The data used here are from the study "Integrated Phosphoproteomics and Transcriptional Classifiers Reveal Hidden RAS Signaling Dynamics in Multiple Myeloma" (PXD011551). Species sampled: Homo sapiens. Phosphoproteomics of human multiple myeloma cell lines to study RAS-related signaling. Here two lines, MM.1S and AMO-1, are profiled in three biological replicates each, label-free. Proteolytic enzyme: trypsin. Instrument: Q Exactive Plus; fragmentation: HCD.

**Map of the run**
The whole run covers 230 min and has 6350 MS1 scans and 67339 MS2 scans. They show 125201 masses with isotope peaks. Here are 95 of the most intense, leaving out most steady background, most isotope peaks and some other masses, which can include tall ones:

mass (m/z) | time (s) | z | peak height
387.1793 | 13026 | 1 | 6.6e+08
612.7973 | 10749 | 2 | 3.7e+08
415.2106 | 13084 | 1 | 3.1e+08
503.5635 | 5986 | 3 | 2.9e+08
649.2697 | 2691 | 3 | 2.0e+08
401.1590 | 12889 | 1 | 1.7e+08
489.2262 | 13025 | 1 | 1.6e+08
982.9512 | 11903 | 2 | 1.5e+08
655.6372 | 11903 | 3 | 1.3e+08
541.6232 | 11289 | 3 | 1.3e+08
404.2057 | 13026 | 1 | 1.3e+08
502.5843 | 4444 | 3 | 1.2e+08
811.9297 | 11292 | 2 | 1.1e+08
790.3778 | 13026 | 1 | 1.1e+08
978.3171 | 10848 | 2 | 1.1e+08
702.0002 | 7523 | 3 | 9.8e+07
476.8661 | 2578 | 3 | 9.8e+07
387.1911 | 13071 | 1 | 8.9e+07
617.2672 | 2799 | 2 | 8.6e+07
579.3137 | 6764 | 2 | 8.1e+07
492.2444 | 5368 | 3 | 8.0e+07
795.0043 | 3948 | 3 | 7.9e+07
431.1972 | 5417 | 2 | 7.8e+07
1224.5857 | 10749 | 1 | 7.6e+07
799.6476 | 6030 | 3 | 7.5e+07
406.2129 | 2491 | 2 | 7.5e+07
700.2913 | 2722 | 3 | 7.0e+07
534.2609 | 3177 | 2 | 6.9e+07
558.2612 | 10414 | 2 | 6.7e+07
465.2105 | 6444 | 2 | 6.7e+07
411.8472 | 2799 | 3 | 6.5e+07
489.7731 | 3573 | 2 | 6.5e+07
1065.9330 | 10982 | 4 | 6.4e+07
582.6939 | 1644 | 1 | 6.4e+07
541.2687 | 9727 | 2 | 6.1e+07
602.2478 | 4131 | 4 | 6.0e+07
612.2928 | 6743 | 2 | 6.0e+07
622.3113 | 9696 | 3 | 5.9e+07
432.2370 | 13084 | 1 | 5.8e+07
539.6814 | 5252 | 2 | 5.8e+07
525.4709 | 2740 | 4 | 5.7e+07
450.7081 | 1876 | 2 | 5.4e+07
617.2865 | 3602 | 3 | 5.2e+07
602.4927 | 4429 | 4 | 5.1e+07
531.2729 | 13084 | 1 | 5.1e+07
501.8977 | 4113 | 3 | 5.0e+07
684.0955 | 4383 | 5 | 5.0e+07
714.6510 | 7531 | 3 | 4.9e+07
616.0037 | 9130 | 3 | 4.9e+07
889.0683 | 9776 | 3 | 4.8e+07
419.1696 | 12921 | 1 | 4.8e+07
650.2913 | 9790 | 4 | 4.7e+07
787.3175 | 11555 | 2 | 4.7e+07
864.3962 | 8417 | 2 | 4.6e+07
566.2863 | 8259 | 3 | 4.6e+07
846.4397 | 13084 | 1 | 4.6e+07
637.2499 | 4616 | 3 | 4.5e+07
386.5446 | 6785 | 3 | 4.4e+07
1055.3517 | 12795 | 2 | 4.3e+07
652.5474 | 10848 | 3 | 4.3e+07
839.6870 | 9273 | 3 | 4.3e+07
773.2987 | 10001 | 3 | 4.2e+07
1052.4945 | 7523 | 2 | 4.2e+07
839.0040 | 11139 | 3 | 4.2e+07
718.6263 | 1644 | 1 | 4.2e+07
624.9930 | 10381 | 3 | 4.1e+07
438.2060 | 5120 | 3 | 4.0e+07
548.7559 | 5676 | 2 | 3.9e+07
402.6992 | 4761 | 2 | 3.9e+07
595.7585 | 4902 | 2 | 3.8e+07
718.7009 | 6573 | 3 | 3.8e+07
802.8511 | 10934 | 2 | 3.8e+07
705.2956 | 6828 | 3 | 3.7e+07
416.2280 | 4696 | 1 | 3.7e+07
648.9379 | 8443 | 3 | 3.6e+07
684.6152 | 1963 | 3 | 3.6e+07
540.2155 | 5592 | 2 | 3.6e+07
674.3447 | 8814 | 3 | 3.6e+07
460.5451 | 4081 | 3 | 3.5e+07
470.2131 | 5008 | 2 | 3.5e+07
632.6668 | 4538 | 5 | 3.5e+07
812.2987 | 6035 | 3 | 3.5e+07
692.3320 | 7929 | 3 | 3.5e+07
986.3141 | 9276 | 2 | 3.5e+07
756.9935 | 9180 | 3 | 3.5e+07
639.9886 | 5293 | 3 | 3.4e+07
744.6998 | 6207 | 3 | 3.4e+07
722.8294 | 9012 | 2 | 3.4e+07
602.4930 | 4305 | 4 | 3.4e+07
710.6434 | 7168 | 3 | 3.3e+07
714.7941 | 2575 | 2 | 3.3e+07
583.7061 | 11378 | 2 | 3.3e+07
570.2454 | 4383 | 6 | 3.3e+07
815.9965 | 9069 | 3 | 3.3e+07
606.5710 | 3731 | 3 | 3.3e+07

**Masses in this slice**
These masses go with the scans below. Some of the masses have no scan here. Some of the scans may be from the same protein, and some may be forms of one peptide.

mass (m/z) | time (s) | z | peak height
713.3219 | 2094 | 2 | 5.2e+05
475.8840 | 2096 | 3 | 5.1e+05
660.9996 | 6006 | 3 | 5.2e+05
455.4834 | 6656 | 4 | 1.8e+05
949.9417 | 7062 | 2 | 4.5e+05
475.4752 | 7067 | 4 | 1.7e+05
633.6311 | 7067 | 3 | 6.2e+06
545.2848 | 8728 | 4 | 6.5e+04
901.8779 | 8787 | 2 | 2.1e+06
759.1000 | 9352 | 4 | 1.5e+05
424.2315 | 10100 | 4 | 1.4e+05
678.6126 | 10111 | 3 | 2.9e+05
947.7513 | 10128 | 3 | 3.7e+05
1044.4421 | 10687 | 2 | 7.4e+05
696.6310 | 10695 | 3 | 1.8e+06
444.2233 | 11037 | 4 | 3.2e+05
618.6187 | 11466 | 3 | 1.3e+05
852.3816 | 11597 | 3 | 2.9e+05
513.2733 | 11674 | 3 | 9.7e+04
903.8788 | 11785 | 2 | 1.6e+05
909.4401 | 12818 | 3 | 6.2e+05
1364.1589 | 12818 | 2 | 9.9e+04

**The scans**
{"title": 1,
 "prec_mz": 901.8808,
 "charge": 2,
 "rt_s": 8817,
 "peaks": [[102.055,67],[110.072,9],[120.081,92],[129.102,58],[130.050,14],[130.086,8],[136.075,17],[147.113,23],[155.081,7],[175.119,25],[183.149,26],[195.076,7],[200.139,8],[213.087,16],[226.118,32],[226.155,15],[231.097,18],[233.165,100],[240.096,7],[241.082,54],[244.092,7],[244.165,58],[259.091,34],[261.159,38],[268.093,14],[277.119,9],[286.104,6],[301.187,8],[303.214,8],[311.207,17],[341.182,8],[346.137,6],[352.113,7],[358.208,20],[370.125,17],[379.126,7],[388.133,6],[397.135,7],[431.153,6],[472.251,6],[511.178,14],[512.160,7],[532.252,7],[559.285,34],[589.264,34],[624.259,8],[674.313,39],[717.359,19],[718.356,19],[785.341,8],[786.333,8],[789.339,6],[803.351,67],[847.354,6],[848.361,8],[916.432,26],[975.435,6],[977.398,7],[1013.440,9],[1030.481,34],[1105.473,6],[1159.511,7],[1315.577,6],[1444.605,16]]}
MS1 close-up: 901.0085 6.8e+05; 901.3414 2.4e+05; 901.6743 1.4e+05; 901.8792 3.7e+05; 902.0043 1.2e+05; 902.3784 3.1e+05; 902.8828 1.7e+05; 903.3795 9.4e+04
ID: LFES[+79.9663]SENIEDSNNPK (possible, 60%); or LFESS[+79.9663]ENIEDSNNPK (possible, 40%)
These differ only in where the modification sits.
Fragment assignments (top candidate):
mz,ion
233.165,a2
120.081,Imm-F
803.351,y7
102.055,Imm-E
129.102,y1-H2O
244.165,y2
674.313,y6
261.159,b2
559.285,y5
1030.481,y9
916.432,y8
147.113,y1
358.208,y3
1444.605,y13-H3PO4
226.155,y2-H2O
277.119,internal FE
1013.440,y9-NH3
785.341,y7-H2O
130.086,y1-NH3
786.333,y7-NH3
341.182,y3-NH3
244.092,internal EN
1159.511,y10
1315.577,y12-H3PO4
431.153,internal DSNN
472.251,y4
789.339,b7-H3PO4

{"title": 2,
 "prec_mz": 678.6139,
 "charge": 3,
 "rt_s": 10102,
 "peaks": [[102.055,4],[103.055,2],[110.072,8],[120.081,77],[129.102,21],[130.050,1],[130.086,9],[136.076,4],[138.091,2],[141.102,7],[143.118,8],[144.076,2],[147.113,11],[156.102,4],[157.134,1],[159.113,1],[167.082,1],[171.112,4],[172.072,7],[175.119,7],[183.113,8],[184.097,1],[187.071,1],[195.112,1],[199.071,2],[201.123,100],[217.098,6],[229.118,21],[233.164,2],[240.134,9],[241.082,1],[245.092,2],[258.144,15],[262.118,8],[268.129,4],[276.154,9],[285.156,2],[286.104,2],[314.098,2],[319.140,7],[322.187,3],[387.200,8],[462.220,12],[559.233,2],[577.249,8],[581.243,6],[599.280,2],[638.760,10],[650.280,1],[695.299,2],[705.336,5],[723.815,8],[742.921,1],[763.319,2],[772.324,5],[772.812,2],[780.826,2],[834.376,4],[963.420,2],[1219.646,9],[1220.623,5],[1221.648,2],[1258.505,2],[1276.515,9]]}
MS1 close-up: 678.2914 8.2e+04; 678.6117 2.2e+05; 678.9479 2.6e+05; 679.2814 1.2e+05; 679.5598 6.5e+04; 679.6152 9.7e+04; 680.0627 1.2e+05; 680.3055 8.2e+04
ID: DLFNGLDS[+79.9663]EEEKDGEEK (confident, 99%)
Fragment assignments:
mz,ion
201.123,a2
120.081,Imm-F
229.118,b2
129.102,y1-H2O
258.144,y2-H2O
462.220,y4
147.113,y1
638.760,y11-H3PO4 2+
130.086,y1-NH3
276.154,y2
1276.515,y11-H3PO4
577.249,y5
723.815,y13-H3PO4 2+
262.118,internal FN
143.118,internal GL-CO
172.072,internal NG
319.140,internal FNG
581.243,y10-H3PO4 2+
705.336,y6
834.376,y7
171.112,internal GL
102.055,Imm-E
285.156,internal NGL
559.233,y5-H2O
780.826,y14-H3PO4 2+
695.299,y12-H3PO4 2+
772.812,y13 2+
144.076,internal NG-CO
963.420,y8
187.071,internal GE

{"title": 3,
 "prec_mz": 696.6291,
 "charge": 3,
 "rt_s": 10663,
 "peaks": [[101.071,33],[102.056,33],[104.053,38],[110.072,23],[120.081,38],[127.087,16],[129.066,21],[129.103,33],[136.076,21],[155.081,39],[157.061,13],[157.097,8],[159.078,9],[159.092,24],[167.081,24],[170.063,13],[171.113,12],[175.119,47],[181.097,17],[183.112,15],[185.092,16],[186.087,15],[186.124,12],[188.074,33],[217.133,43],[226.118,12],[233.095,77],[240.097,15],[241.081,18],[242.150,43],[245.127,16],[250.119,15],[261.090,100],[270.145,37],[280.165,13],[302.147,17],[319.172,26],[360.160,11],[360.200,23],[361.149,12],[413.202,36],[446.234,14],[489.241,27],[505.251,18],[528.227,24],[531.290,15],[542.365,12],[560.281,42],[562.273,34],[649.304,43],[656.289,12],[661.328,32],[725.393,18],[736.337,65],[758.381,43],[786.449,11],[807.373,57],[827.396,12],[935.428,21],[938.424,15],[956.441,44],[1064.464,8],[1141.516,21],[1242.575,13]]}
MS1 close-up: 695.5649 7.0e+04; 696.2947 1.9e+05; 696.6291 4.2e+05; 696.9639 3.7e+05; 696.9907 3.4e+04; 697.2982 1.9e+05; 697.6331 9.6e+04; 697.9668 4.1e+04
ID: MEVGPFSTGQES[+79.9663]PTAENAR (confident, 99%)
Fragment assignments:
mz,ion
261.090,b2
233.095,a2
175.119,y1
956.441,y9-H3PO4
758.381,y7
560.281,y5
120.081,Imm-F
104.053,Imm-M
270.145,internal PTA
102.056,Imm-E
101.071,Imm-Q
661.328,y6
489.241,y4
360.200,y3
1141.516,y11-H3PO4
245.127,y4 2+
1242.575,y12-H3PO4
827.396,y8-H3PO4
360.160,b3

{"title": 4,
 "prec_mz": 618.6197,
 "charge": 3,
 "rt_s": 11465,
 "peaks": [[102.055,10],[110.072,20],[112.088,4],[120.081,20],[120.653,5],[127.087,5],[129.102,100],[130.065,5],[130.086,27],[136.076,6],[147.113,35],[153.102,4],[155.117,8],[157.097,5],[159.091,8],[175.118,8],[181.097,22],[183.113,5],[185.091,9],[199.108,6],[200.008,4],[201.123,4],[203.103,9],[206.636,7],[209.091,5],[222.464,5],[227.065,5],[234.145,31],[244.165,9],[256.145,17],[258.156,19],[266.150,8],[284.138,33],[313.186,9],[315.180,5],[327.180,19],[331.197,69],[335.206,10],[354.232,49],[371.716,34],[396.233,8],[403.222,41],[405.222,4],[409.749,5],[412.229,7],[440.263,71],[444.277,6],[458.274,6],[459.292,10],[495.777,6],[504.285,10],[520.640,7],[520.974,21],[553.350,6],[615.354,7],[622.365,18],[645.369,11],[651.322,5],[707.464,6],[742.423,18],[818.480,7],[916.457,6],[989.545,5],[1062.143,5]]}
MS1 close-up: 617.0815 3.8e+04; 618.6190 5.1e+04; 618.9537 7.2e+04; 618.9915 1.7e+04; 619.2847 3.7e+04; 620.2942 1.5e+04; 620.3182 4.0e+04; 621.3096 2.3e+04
ID: RTS[+79.9663]IIS[+79.9663]LT[+79.9663]PWKPSK (probable, 95%)
Fragment assignments:
mz,ion
129.102,y1-H2O
440.263,b4-H3PO4
331.197,y3
147.113,y1
371.716,y6 2+
234.145,y2
130.086,y1-NH3
258.156,b2
327.180,b3-H3PO4
742.423,y6
645.369,y5
459.292,y4
313.186,y3-H2O
159.091,Imm-W
553.350,b5-H3PO4
651.322,b5
157.097,y3-H2O 2+
112.088,Imm-R-NH3

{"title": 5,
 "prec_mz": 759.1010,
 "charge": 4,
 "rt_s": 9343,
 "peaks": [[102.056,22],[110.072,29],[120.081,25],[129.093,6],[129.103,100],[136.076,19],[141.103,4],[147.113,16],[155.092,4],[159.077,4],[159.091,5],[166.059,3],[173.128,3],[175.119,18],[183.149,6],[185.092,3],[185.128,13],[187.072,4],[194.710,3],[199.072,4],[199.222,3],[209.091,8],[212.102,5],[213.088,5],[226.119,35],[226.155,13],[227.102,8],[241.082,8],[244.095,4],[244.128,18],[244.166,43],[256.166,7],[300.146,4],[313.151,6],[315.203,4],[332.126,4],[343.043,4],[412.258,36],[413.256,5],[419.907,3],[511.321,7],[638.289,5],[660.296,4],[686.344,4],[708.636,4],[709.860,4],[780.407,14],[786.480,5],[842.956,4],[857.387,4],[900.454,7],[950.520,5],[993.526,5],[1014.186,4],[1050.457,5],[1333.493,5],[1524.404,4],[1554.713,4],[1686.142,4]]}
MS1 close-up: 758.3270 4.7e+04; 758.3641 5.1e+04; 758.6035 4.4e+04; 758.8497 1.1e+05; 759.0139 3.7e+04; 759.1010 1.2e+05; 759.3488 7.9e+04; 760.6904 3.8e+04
ID: DKS[+79.9663]FDDEESVDGNRPSSAASAFKVPAPK picked at isotope +2 (likely, 80%); or DKSFDDEES[+79.9663]VDGNRPSSAASAFKVPAPK picked at isotope +2 (unlikely, 5%)
These differ only in where the modification sits.
Fragment assignments (top candidate):
mz,ion
129.103,y1-H2O
244.166,y2
412.258,y4
226.119,b2-H2O
120.081,Imm-F
102.056,Imm-E
244.128,b2
147.113,y1
226.155,y2-H2O
227.102,b2-NH3
256.166,y5 2+
511.321,y5
313.151,b3-H3PO4
993.526,y20 2+
786.480,y7
842.956,y17 2+
315.203,y3

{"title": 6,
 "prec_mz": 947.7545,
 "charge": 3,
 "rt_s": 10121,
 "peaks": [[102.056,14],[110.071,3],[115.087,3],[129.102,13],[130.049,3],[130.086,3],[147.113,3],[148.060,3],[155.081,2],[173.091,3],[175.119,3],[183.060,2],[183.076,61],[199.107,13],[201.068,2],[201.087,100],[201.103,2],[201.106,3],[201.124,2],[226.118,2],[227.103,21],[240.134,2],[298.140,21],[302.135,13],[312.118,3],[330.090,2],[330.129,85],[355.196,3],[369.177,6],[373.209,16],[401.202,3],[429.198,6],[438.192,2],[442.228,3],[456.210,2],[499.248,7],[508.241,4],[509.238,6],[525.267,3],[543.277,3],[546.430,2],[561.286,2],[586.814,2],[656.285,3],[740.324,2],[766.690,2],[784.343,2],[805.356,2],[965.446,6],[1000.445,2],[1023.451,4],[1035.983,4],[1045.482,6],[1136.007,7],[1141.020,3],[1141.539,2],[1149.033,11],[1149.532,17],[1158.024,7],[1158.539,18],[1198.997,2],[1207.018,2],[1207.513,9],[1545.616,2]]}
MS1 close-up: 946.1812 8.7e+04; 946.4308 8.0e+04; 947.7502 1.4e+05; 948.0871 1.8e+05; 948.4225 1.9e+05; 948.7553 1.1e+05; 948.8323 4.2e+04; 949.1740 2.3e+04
ID: [+42.0106]-SAEVPEAASAEEQKEMEDKVTS[+79.9663]PEK (probable, 85%)
Fragment assignments:
mz,ion
201.087,b2
330.129,b3
183.076,b2-H2O
298.140,internal PEA
227.103,internal PE
373.209,y3
102.056,a1
129.102,y1-H2O
302.135,a3
199.107,internal PE-CO
369.177,internal PEAA
429.198,b4
508.241,b5-H2O
355.196,y3-H2O
312.118,b3-H2O
147.113,y1
442.228,y4-H3PO4
543.277,y5-H3PO4
130.086,y1-NH3
130.049,b1
173.091,a2
401.202,a4
456.210,internal PEAAS
740.324,y6
1207.018,y21 2+
201.124,internal VT

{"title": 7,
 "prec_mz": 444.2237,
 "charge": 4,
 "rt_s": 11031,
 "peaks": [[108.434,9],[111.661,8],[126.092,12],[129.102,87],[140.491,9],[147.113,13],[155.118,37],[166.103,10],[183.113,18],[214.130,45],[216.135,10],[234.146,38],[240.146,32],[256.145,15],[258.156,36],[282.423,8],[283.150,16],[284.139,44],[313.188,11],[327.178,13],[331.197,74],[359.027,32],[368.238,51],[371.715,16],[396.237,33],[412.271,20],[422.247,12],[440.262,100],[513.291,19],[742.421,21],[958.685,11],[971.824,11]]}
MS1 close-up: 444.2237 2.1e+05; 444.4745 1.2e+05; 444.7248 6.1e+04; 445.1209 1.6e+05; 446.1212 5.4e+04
Compared with scan 4, the neutral mass is about 79.97 Da lighter. Shared peaks include that scan's b2, y1, y2, y3, y6 and y6 2+.
ID: RTS[+79.9663]IIS[+79.9663]LTPWKPSK (possible, 55%); or RTS[+79.9663]IISLT[+79.9663]PWKPSK (possible, 40%)
These differ only in where the modification sits.
Fragment assignments (top candidate):
mz,ion
440.262,b4-H3PO4
129.102,y1-H2O
331.197,y3
284.139,internal PW
234.146,y2
258.156,b2
240.146,b2-H2O
742.421,y6
513.291,y9-H3PO4 2+
371.715,y6 2+
256.145,internal PW-CO
327.178,b3-H3PO4
147.113,y1
313.188,y3-H2O
216.135,y2-H2O
166.103,y3 2+

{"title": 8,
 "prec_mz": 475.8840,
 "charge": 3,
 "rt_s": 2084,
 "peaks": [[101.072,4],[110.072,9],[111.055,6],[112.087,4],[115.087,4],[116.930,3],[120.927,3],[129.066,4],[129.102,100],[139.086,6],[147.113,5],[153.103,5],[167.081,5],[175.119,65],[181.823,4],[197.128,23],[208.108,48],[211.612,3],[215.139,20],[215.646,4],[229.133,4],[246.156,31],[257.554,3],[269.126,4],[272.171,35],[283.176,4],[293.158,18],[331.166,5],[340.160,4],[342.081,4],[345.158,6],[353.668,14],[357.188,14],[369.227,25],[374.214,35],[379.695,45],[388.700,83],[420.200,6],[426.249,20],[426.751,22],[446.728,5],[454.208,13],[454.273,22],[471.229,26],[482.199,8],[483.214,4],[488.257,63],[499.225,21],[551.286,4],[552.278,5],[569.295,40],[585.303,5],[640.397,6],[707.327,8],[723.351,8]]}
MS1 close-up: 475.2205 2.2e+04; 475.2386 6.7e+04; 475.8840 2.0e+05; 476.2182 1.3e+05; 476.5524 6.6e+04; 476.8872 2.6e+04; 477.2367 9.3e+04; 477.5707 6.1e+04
ID: ELKTDS[+79.9663]SPNQAR (unlikely, 35%); or ELKTDSS[+79.9663]PNQAR (unlikely, 30%); or ELKT[+79.9663]DSSPNQAR (unlikely, 20%)
These differ only in where the modification sits.
Fragment assignments (top candidate):
mz,ion
175.119,y1
488.257,y4
569.295,b5-H2O
374.214,y3
246.156,y2
471.229,y4-NH3
215.139,a2
293.158,y5 2+
357.188,y3-NH3
340.160,internal PNQ
112.087,Imm-R-NH3
101.072,Imm-Q

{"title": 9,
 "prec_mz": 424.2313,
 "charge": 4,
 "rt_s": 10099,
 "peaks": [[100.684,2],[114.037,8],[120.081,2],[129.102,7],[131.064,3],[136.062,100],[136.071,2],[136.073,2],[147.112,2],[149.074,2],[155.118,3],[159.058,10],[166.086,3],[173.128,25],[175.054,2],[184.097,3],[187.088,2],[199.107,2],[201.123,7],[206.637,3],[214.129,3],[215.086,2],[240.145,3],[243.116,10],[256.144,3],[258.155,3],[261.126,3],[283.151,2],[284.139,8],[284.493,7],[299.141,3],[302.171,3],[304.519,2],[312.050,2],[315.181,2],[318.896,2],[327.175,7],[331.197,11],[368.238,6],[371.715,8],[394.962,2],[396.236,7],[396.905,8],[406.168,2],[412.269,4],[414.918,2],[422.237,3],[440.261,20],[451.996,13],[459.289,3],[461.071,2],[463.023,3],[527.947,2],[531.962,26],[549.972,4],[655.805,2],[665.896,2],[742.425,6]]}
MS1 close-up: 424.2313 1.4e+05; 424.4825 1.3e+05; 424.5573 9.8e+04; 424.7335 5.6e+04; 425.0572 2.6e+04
Against scan 4, the neutral mass is about 159.94 Da lighter. Shared peaks include scan 4's b2, y1, y3, y4, y6 and y6 2+.
ID: RTS[+79.9663]IISLTPWKPSK (likely, 70%); or RTSIIS[+79.9663]LTPWKPSK (unlikely, 15%); or RTSIISLT[+79.9663]PWKPSK (unlikely, 5%); or RT[+79.9663]SIISLTPWKPSK (unlikely, 5%)
These differ only in where the modification sits.
Fragment assignments (top candidate):
mz,ion
440.261,b4-H3PO4
331.197,y3
371.715,y6 2+
327.175,b3-H3PO4
129.102,y1-H2O
742.425,y6
258.155,b2
459.289,y4
240.145,b2-H2O
422.237,y7 2+
147.112,y1

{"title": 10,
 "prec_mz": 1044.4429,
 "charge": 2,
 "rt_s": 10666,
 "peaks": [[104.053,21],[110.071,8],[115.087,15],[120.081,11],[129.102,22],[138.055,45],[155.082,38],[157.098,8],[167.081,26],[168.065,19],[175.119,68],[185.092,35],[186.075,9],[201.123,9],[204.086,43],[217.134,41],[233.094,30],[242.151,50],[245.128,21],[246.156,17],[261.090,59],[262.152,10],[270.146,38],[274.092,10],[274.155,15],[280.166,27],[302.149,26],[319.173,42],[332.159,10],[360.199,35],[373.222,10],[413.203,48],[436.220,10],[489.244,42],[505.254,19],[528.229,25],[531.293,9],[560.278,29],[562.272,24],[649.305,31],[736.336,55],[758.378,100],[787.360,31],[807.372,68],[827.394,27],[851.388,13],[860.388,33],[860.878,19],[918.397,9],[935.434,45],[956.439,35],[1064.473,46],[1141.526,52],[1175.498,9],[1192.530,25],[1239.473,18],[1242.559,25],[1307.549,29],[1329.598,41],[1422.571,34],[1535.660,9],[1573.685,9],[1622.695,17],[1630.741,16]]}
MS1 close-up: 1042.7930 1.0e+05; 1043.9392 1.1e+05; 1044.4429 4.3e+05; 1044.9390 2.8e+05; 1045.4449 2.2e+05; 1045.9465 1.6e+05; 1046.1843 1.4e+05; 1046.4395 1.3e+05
Same neutral mass as scan 3, in a different charge state and at about the same time. Recurring here: that scan's b2, y1, y3, y4, y5 and y7.
ID: MEVGPFSTGQES[+79.9663]PTAENAR (confident, 99%)
Fragment assignments:
mz,ion
758.378,y7
175.119,y1
261.090,b2
1141.526,y11-H3PO4
489.244,y4
270.146,internal PTA
360.199,y3
956.439,y9-H3PO4
787.360,y15-H3PO4 2+
233.094,a2
560.278,y5
827.394,y8-H3PO4
302.149,internal GPF
1242.559,y12-H3PO4
104.053,Imm-M
246.156,y2
1630.741,y16-H3PO4
120.081,Imm-F
332.159,internal PFS
Apparently also in the isolation window: S[+79.9663]SLPSLDDQEQASSGWGSR, charge 2, m/z 1043.94; its peaks: y2 262.152, y3 319.173, y4 505.254, y5 562.272, y6 649.305, y7 736.336, y8 807.372, y9 935.434, y10 1064.473, y11 1192.530, y15 1622.695

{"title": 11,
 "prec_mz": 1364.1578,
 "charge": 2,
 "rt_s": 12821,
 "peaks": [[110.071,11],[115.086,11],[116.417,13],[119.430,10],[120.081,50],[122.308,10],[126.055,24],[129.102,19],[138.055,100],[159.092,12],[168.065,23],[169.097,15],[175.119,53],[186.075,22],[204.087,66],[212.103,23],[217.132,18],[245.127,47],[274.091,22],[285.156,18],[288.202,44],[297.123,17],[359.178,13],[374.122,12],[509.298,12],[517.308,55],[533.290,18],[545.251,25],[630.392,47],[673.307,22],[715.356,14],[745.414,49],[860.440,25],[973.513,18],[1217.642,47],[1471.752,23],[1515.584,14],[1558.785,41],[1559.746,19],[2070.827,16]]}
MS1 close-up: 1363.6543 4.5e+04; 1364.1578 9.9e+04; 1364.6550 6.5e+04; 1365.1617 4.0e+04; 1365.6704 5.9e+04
ID: VANPFWNQLSAS[+79.9663]NPFLDDITQLR picked at isotope +1 (probable, 95%); or VANPFWNQLS[+79.9663]ASNPFLDDITQLR picked at isotope +1 (unlikely, 5%)
These differ only in where the modification sits.
Fragment assignments (top candidate):
mz,ion
517.308,y4
175.119,y1
120.081,Imm-F
745.414,y6
1217.642,y10
245.127,internal PF
630.392,y5
288.202,y2
1558.785,y14-H3PO4
545.251,internal NPFW
860.440,y7
1471.752,y13-H3PO4
212.103,internal NP
673.307,internal PFWNQ
285.156,b3
217.132,internal PF-CO
715.356,b6
159.092,Imm-W

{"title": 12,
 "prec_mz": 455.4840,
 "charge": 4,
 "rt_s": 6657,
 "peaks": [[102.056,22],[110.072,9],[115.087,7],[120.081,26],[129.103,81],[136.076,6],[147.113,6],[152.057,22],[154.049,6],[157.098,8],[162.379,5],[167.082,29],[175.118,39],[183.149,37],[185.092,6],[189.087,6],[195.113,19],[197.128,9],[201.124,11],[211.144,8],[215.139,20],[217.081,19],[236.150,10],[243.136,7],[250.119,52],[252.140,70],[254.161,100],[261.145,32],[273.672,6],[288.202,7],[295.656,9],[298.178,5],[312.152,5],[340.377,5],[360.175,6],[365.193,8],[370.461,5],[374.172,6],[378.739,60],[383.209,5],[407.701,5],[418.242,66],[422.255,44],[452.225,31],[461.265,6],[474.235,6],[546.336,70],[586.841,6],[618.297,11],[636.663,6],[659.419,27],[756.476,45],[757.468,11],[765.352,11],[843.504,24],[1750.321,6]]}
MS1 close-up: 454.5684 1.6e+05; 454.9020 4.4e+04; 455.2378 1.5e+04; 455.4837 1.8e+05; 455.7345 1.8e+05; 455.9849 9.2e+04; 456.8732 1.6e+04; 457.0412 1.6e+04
ID: RPES[+79.9663]PSEISPIKGSVR (probable, 95%)
Fragment assignments:
mz,ion
254.161,b2
546.336,y5
418.242,y4
378.739,y7 2+
756.476,y7
422.255,y8 2+
175.118,y1
183.149,internal PI-CO
452.225,b4-H3PO4
167.082,internal PS-H2O
659.419,y6
843.504,y8
102.056,Imm-E
217.081,internal SE
765.352,b7-H3PO4
201.124,internal IS
236.150,b2-H2O
211.144,internal PI
365.193,b3-H2O
157.098,internal PS-CO
586.841,y11 2+
185.092,internal PS
189.087,internal SE-CO
273.672,y5 2+
298.178,internal ISP

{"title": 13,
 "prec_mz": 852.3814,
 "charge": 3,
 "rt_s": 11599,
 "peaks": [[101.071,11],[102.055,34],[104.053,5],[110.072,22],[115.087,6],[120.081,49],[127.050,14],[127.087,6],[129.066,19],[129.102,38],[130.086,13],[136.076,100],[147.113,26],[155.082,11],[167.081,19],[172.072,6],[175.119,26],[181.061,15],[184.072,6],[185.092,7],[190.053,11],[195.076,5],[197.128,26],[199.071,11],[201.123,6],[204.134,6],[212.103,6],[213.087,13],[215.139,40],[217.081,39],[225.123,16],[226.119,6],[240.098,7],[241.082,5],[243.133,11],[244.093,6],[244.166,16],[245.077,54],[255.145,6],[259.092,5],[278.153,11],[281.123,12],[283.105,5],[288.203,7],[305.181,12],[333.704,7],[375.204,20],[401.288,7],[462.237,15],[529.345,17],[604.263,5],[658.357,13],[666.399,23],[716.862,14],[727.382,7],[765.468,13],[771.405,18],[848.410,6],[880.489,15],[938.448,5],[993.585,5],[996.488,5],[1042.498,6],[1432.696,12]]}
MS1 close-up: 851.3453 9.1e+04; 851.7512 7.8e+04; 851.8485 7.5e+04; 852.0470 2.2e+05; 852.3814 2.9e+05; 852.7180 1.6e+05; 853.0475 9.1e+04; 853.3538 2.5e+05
ID: EIENGNS[+79.9663]FDSSGDELDVHQLLR picked at isotope +1 (unlikely, 30%); or EIENGNSFDS[+79.9663]SGDELDVHQLLR picked at isotope +1 (unlikely, 30%); or EIENGNSFDSS[+79.9663]GDELDVHQLLR picked at isotope +1 (unlikely, 25%)
These differ only in where the modification sits.
Fragment assignments (top candidate):
mz,ion
120.081,Imm-F
215.139,a2
102.055,a1
175.119,y1
666.399,y5
110.072,Imm-H
529.345,y4
225.123,b2-H2O
880.489,y7
765.468,y6
101.071,Imm-Q
243.133,b2
401.288,y3
288.203,y2
333.704,y5 2+
993.585,y8

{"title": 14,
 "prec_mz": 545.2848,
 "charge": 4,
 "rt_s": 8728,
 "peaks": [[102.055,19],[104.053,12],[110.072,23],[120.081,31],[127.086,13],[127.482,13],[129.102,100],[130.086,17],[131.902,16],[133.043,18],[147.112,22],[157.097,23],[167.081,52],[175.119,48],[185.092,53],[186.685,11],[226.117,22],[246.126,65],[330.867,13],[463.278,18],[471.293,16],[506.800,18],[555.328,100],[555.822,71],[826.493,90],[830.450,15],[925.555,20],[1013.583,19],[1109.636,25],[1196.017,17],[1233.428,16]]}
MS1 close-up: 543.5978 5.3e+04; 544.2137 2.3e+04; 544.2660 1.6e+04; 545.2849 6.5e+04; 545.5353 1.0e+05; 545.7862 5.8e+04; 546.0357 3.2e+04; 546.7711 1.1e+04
ID: QKSAS[+79.9663]TLC[+57.0215]LPSVGAARPQVK (unlikely, 35%); or QKS[+79.9663]ASTLC[+57.0215]LPSVGAARPQVK (unlikely, 25%); or QKSAST[+79.9663]LC[+57.0215]LPSVGAARPQVK (unlikely, 25%)
These differ only in where the modification sits.
Fragment assignments (top candidate):
mz,ion
129.102,y1-H2O
555.328,y11 2+
826.493,y8
1109.636,y11
147.112,y1
925.555,y9
133.043,Imm-C(cam)
463.278,y9 2+
506.800,y10 2+
130.086,y1-NH3
471.293,y4

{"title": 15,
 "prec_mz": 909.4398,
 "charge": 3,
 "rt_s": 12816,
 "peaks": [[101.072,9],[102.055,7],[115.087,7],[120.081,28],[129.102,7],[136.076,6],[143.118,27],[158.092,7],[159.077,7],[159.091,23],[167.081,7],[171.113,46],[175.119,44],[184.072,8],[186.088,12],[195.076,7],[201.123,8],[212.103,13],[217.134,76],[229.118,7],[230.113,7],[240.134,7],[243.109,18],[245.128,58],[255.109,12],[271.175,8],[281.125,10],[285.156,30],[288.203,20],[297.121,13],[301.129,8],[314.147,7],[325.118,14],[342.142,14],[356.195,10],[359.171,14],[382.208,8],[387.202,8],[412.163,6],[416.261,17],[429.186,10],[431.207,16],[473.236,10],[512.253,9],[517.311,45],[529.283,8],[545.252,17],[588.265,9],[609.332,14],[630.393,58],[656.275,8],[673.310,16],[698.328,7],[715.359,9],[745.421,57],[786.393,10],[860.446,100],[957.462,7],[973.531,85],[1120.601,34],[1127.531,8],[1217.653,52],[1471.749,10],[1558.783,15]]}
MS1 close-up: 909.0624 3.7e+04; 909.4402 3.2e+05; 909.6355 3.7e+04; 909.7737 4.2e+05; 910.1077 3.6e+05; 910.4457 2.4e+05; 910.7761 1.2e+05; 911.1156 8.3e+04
ID: VANPFWNQLSAS[+79.9663]NPFLDDITQLR (likely, 65%); or VANPFWNQLS[+79.9663]ASNPFLDDITQLR (unlikely, 35%)
These differ only in where the modification sits.
Fragment assignments (top candidate):
mz,ion
860.446,y7
973.531,y8
217.134,internal PF-CO
245.128,internal PF
630.393,y5
745.421,y6
1217.653,y10
171.113,b2
517.311,y4
175.119,y1
1120.601,y9
285.156,b3
120.081,Imm-F
143.118,a2
159.091,Imm-W
288.203,y2
243.109,internal NQ
416.261,y3
545.252,internal NPFW
431.207,internal PFW
673.310,internal PFWNQ
1558.783,y14-H3PO4
359.171,internal NPF
609.332,y10 2+
212.103,internal NP
186.088,internal AN
356.195,internal NQL
786.393,internal PFWNQL
1471.749,y13-H3PO4
429.186,internal WNQ
101.072,Imm-Q
715.359,b6
512.253,b5-NH3
588.265,internal PFLDD
382.208,b4
271.175,y2-NH3
529.283,b5
301.129,internal WN
201.123,internal LS
698.328,b6-NH3
230.113,internal TQ
158.092,y1-NH3
957.462,b8
229.118,internal LD
159.077,internal SA

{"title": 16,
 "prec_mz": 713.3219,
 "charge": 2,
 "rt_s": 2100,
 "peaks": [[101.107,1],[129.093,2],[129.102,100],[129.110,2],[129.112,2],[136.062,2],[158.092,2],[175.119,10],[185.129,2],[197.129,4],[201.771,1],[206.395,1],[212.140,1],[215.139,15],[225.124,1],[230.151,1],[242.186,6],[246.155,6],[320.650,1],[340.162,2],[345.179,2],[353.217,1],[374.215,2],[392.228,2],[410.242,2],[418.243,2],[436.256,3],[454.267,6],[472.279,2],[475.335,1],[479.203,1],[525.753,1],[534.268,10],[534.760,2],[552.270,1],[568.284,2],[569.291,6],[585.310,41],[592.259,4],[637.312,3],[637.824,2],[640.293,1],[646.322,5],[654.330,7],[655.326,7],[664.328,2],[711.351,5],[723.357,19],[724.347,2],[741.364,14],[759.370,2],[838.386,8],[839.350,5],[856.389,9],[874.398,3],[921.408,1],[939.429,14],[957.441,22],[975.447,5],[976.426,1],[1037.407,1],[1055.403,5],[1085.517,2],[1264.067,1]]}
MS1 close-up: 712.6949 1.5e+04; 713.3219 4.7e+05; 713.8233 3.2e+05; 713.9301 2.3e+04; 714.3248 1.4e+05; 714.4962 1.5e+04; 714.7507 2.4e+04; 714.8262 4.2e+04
ID: ELKTDSS[+79.9663]PNQAR (probable, 95%)
Fragment assignments:
mz,ion
585.310,y5
957.441,y9-H3PO4
215.139,a2
741.364,y7-H3PO4
175.119,y1
856.389,y8-H3PO4
654.330,y6-H3PO4
246.155,y2
454.267,b4-H2O
569.291,b5-H2O
242.186,internal LK
1055.403,y9
839.350,y7
592.259,y10 2+
568.284,y5-NH3
472.279,b4
158.092,y1-NH3
664.328,prec-H3PO4 2+
345.179,internal KTD
340.162,internal PNQ
1085.517,y10-H3PO4
129.112,Imm-R
374.215,y3
101.107,Imm-K
1037.407,y9-H2O
212.140,internal KT-H2O
230.151,internal KT
353.217,b3-H2O
225.124,b2-H2O
640.293,y11-NH3 2+

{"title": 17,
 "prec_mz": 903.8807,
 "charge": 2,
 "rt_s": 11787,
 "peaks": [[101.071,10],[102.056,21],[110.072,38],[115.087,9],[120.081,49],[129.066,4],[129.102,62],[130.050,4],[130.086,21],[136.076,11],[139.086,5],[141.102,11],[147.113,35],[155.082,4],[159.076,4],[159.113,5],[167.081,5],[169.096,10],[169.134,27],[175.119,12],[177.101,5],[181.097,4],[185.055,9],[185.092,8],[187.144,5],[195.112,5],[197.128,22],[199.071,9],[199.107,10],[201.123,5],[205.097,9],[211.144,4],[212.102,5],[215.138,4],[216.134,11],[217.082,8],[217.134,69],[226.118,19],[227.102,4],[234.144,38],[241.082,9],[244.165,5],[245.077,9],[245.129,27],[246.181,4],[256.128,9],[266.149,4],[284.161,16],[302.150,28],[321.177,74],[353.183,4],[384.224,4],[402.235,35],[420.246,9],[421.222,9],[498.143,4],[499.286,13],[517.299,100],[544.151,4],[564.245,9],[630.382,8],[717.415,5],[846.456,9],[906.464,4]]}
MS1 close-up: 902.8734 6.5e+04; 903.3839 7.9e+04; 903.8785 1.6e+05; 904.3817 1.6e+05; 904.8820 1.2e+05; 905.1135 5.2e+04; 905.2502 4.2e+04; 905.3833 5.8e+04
ID: PFGFDS[+79.9663]DDESLPVSSK (confident, 99%)
Fragment assignments:
mz,ion
517.299,y5
321.177,y3
217.134,a2
129.102,y1-H2O
120.081,Imm-F
234.144,y2
147.113,y1
402.235,y4-H2O
302.150,b3
169.134,internal PV-CO
245.129,b2
197.128,internal PV
130.086,y1-NH3
102.056,Imm-E
284.161,internal PVS
499.286,y5-H2O
216.134,y2-H2O
199.071,internal ES-H2O
420.246,y4
245.077,internal DE
564.245,b5
205.097,internal FG
846.456,y8
217.082,internal ES
630.382,y6
177.101,internal FG-CO
717.415,y7
201.123,internal SL
266.149,internal PVS-H2O
211.144,internal LP

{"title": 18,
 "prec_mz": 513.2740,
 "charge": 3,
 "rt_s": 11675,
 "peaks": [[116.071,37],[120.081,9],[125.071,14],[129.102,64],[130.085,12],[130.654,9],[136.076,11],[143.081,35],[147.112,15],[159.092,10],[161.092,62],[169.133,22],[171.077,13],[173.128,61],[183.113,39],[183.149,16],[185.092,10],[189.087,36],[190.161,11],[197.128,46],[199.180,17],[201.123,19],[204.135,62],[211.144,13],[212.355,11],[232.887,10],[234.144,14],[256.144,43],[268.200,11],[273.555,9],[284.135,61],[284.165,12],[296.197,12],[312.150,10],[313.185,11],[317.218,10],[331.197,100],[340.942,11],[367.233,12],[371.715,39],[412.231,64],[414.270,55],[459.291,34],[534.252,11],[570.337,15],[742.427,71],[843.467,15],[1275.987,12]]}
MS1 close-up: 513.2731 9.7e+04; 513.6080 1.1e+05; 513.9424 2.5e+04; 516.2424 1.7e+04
Compared with scan 4, this peptide measures about 316.04 Da lighter. The peaks in common include scan 4's y1, y2, y3, y4, y6 and y6 2+.
ID: TSIIS[+79.9663]LTPWKPSK (likely, 80%); or TS[+79.9663]IISLTPWKPSK (unlikely, 15%)
These differ only in where the modification sits.
Fragment assignments (top candidate):
mz,ion
331.197,y3
742.427,y6
129.102,y1-H2O
412.231,internal PWK
161.092,a2
371.715,y6 2+
189.087,b2
459.291,y4
843.467,y7
147.112,y1
234.144,y2
171.077,b2-H2O
130.085,y1-NH3
313.185,y3-H2O
159.092,Imm-W

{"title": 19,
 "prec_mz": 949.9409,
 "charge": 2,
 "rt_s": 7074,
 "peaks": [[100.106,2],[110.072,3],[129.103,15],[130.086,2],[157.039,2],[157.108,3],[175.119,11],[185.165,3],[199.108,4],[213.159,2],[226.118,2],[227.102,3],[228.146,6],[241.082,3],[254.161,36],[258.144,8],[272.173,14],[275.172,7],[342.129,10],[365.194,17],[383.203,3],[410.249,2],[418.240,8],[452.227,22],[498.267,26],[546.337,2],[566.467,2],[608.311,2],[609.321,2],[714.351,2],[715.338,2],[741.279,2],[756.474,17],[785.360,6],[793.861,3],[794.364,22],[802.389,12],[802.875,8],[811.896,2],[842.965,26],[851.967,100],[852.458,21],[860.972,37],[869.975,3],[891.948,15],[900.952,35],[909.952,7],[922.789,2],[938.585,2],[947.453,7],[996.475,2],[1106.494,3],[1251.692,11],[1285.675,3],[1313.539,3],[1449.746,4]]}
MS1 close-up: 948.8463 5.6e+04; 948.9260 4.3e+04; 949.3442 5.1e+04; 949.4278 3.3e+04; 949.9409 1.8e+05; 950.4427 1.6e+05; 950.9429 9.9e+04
Relative to scan 12, the neutral mass is about 79.96 Da heavier. Recurring here: that scan's b2, y1, y4, y5 and y7.
ID: RPES[+79.9663]PSEIS[+79.9663]PIKGSVR (probable, 95%)
Fragment assignments:
mz,ion
254.161,b2
900.952,prec-H3PO4 2+
452.227,b4-H3PO4
756.474,y7
365.194,b3-H2O
175.119,y1
418.240,y4
383.203,b3
157.108,y1-H2O
546.337,y5
938.585,y9-H3PO4

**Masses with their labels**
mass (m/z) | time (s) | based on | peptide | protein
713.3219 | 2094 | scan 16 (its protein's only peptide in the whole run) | ELKTDSS[+79.9663]PNQAR | PTBP1 (rests on one peptide)
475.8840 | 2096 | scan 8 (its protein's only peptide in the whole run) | ELKTDS[+79.9663]SPNQAR (site uncertain) | PTBP1 (rests on one peptide)
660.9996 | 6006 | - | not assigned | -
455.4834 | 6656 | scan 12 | RPES[+79.9663]PSEISPIKGSVR | WAPL
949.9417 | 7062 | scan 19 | RPES[+79.9663]PSEIS[+79.9663]PIKGSVR | WAPL
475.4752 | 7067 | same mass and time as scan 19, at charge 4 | RPES[+79.9663]PSEIS[+79.9663]PIKGSVR | WAPL
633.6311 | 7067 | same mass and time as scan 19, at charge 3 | RPES[+79.9663]PSEIS[+79.9663]PIKGSVR | WAPL
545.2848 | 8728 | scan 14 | QKSAS[+79.9663]TLC[+57.0215]LPSVGAARPQVK (site uncertain) | RHPN2P1 (or a close relative)
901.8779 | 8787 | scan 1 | LFES[+79.9663]SENIEDSNNPK (site uncertain) | EVI2B
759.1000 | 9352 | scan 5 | DKS[+79.9663]FDDEESVDGNRPSSAASAFKVPAPK picked at isotope +2 (site uncertain) | CLASP2
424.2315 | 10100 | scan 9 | RTS[+79.9663]IISLTPWKPSK (site uncertain) | EVI2B
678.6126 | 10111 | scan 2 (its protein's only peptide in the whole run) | DLFNGLDS[+79.9663]EEEKDGEEK | LYSMD1 (rests on one peptide)
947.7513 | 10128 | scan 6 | [+42.0106]-SAEVPEAASAEEQKEMEDKVTS[+79.9663]PEK | ARPP19
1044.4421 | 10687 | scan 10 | MEVGPFSTGQES[+79.9663]PTAENAR | LAS1L
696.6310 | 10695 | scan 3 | MEVGPFSTGQES[+79.9663]PTAENAR | LAS1L
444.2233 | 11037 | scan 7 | RTS[+79.9663]IIS[+79.9663]LTPWKPSK (site uncertain) | EVI2B
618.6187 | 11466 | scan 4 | RTS[+79.9663]IIS[+79.9663]LT[+79.9663]PWKPSK | EVI2B
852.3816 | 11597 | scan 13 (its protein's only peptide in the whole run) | EIENGNS[+79.9663]FDSSGDELDVHQLLR picked at isotope +1 (site uncertain) | MACC1 (rests on one peptide)
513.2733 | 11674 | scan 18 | TSIIS[+79.9663]LTPWKPSK (site uncertain) | EVI2B
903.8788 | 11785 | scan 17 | PFGFDS[+79.9663]DDESLPVSSK | WAPL
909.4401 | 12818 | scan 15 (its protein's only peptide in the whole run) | VANPFWNQLSAS[+79.9663]NPFLDDITQLR (site uncertain) | MACC1 (rests on one peptide)
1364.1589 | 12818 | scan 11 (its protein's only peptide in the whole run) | VANPFWNQLSAS[+79.9663]NPFLDDITQLR picked at isotope +1 (site uncertain) | MACC1 (rests on one peptide)

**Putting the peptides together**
- Scans 1, 4, 7, 9 and 18: 3 peptides of Protein EVI2B (EVI2B, P34910). These scans cover residues 266-279 and 291-305 of its 448 residues.
- Scans 11, 13 and 15: 2 peptides of Metastasis-associated in colon cancer protein 1 (MACC1, Q6ZN28). These scans cover residues 63-85 and 106-127 of its 852 residues.
- Scans 12, 17 and 19: 2 peptides of Wings apart-like protein homolog (WAPL, Q7Z5K2). These scans cover residues 72-87 and 218-233 of its 1190 residues.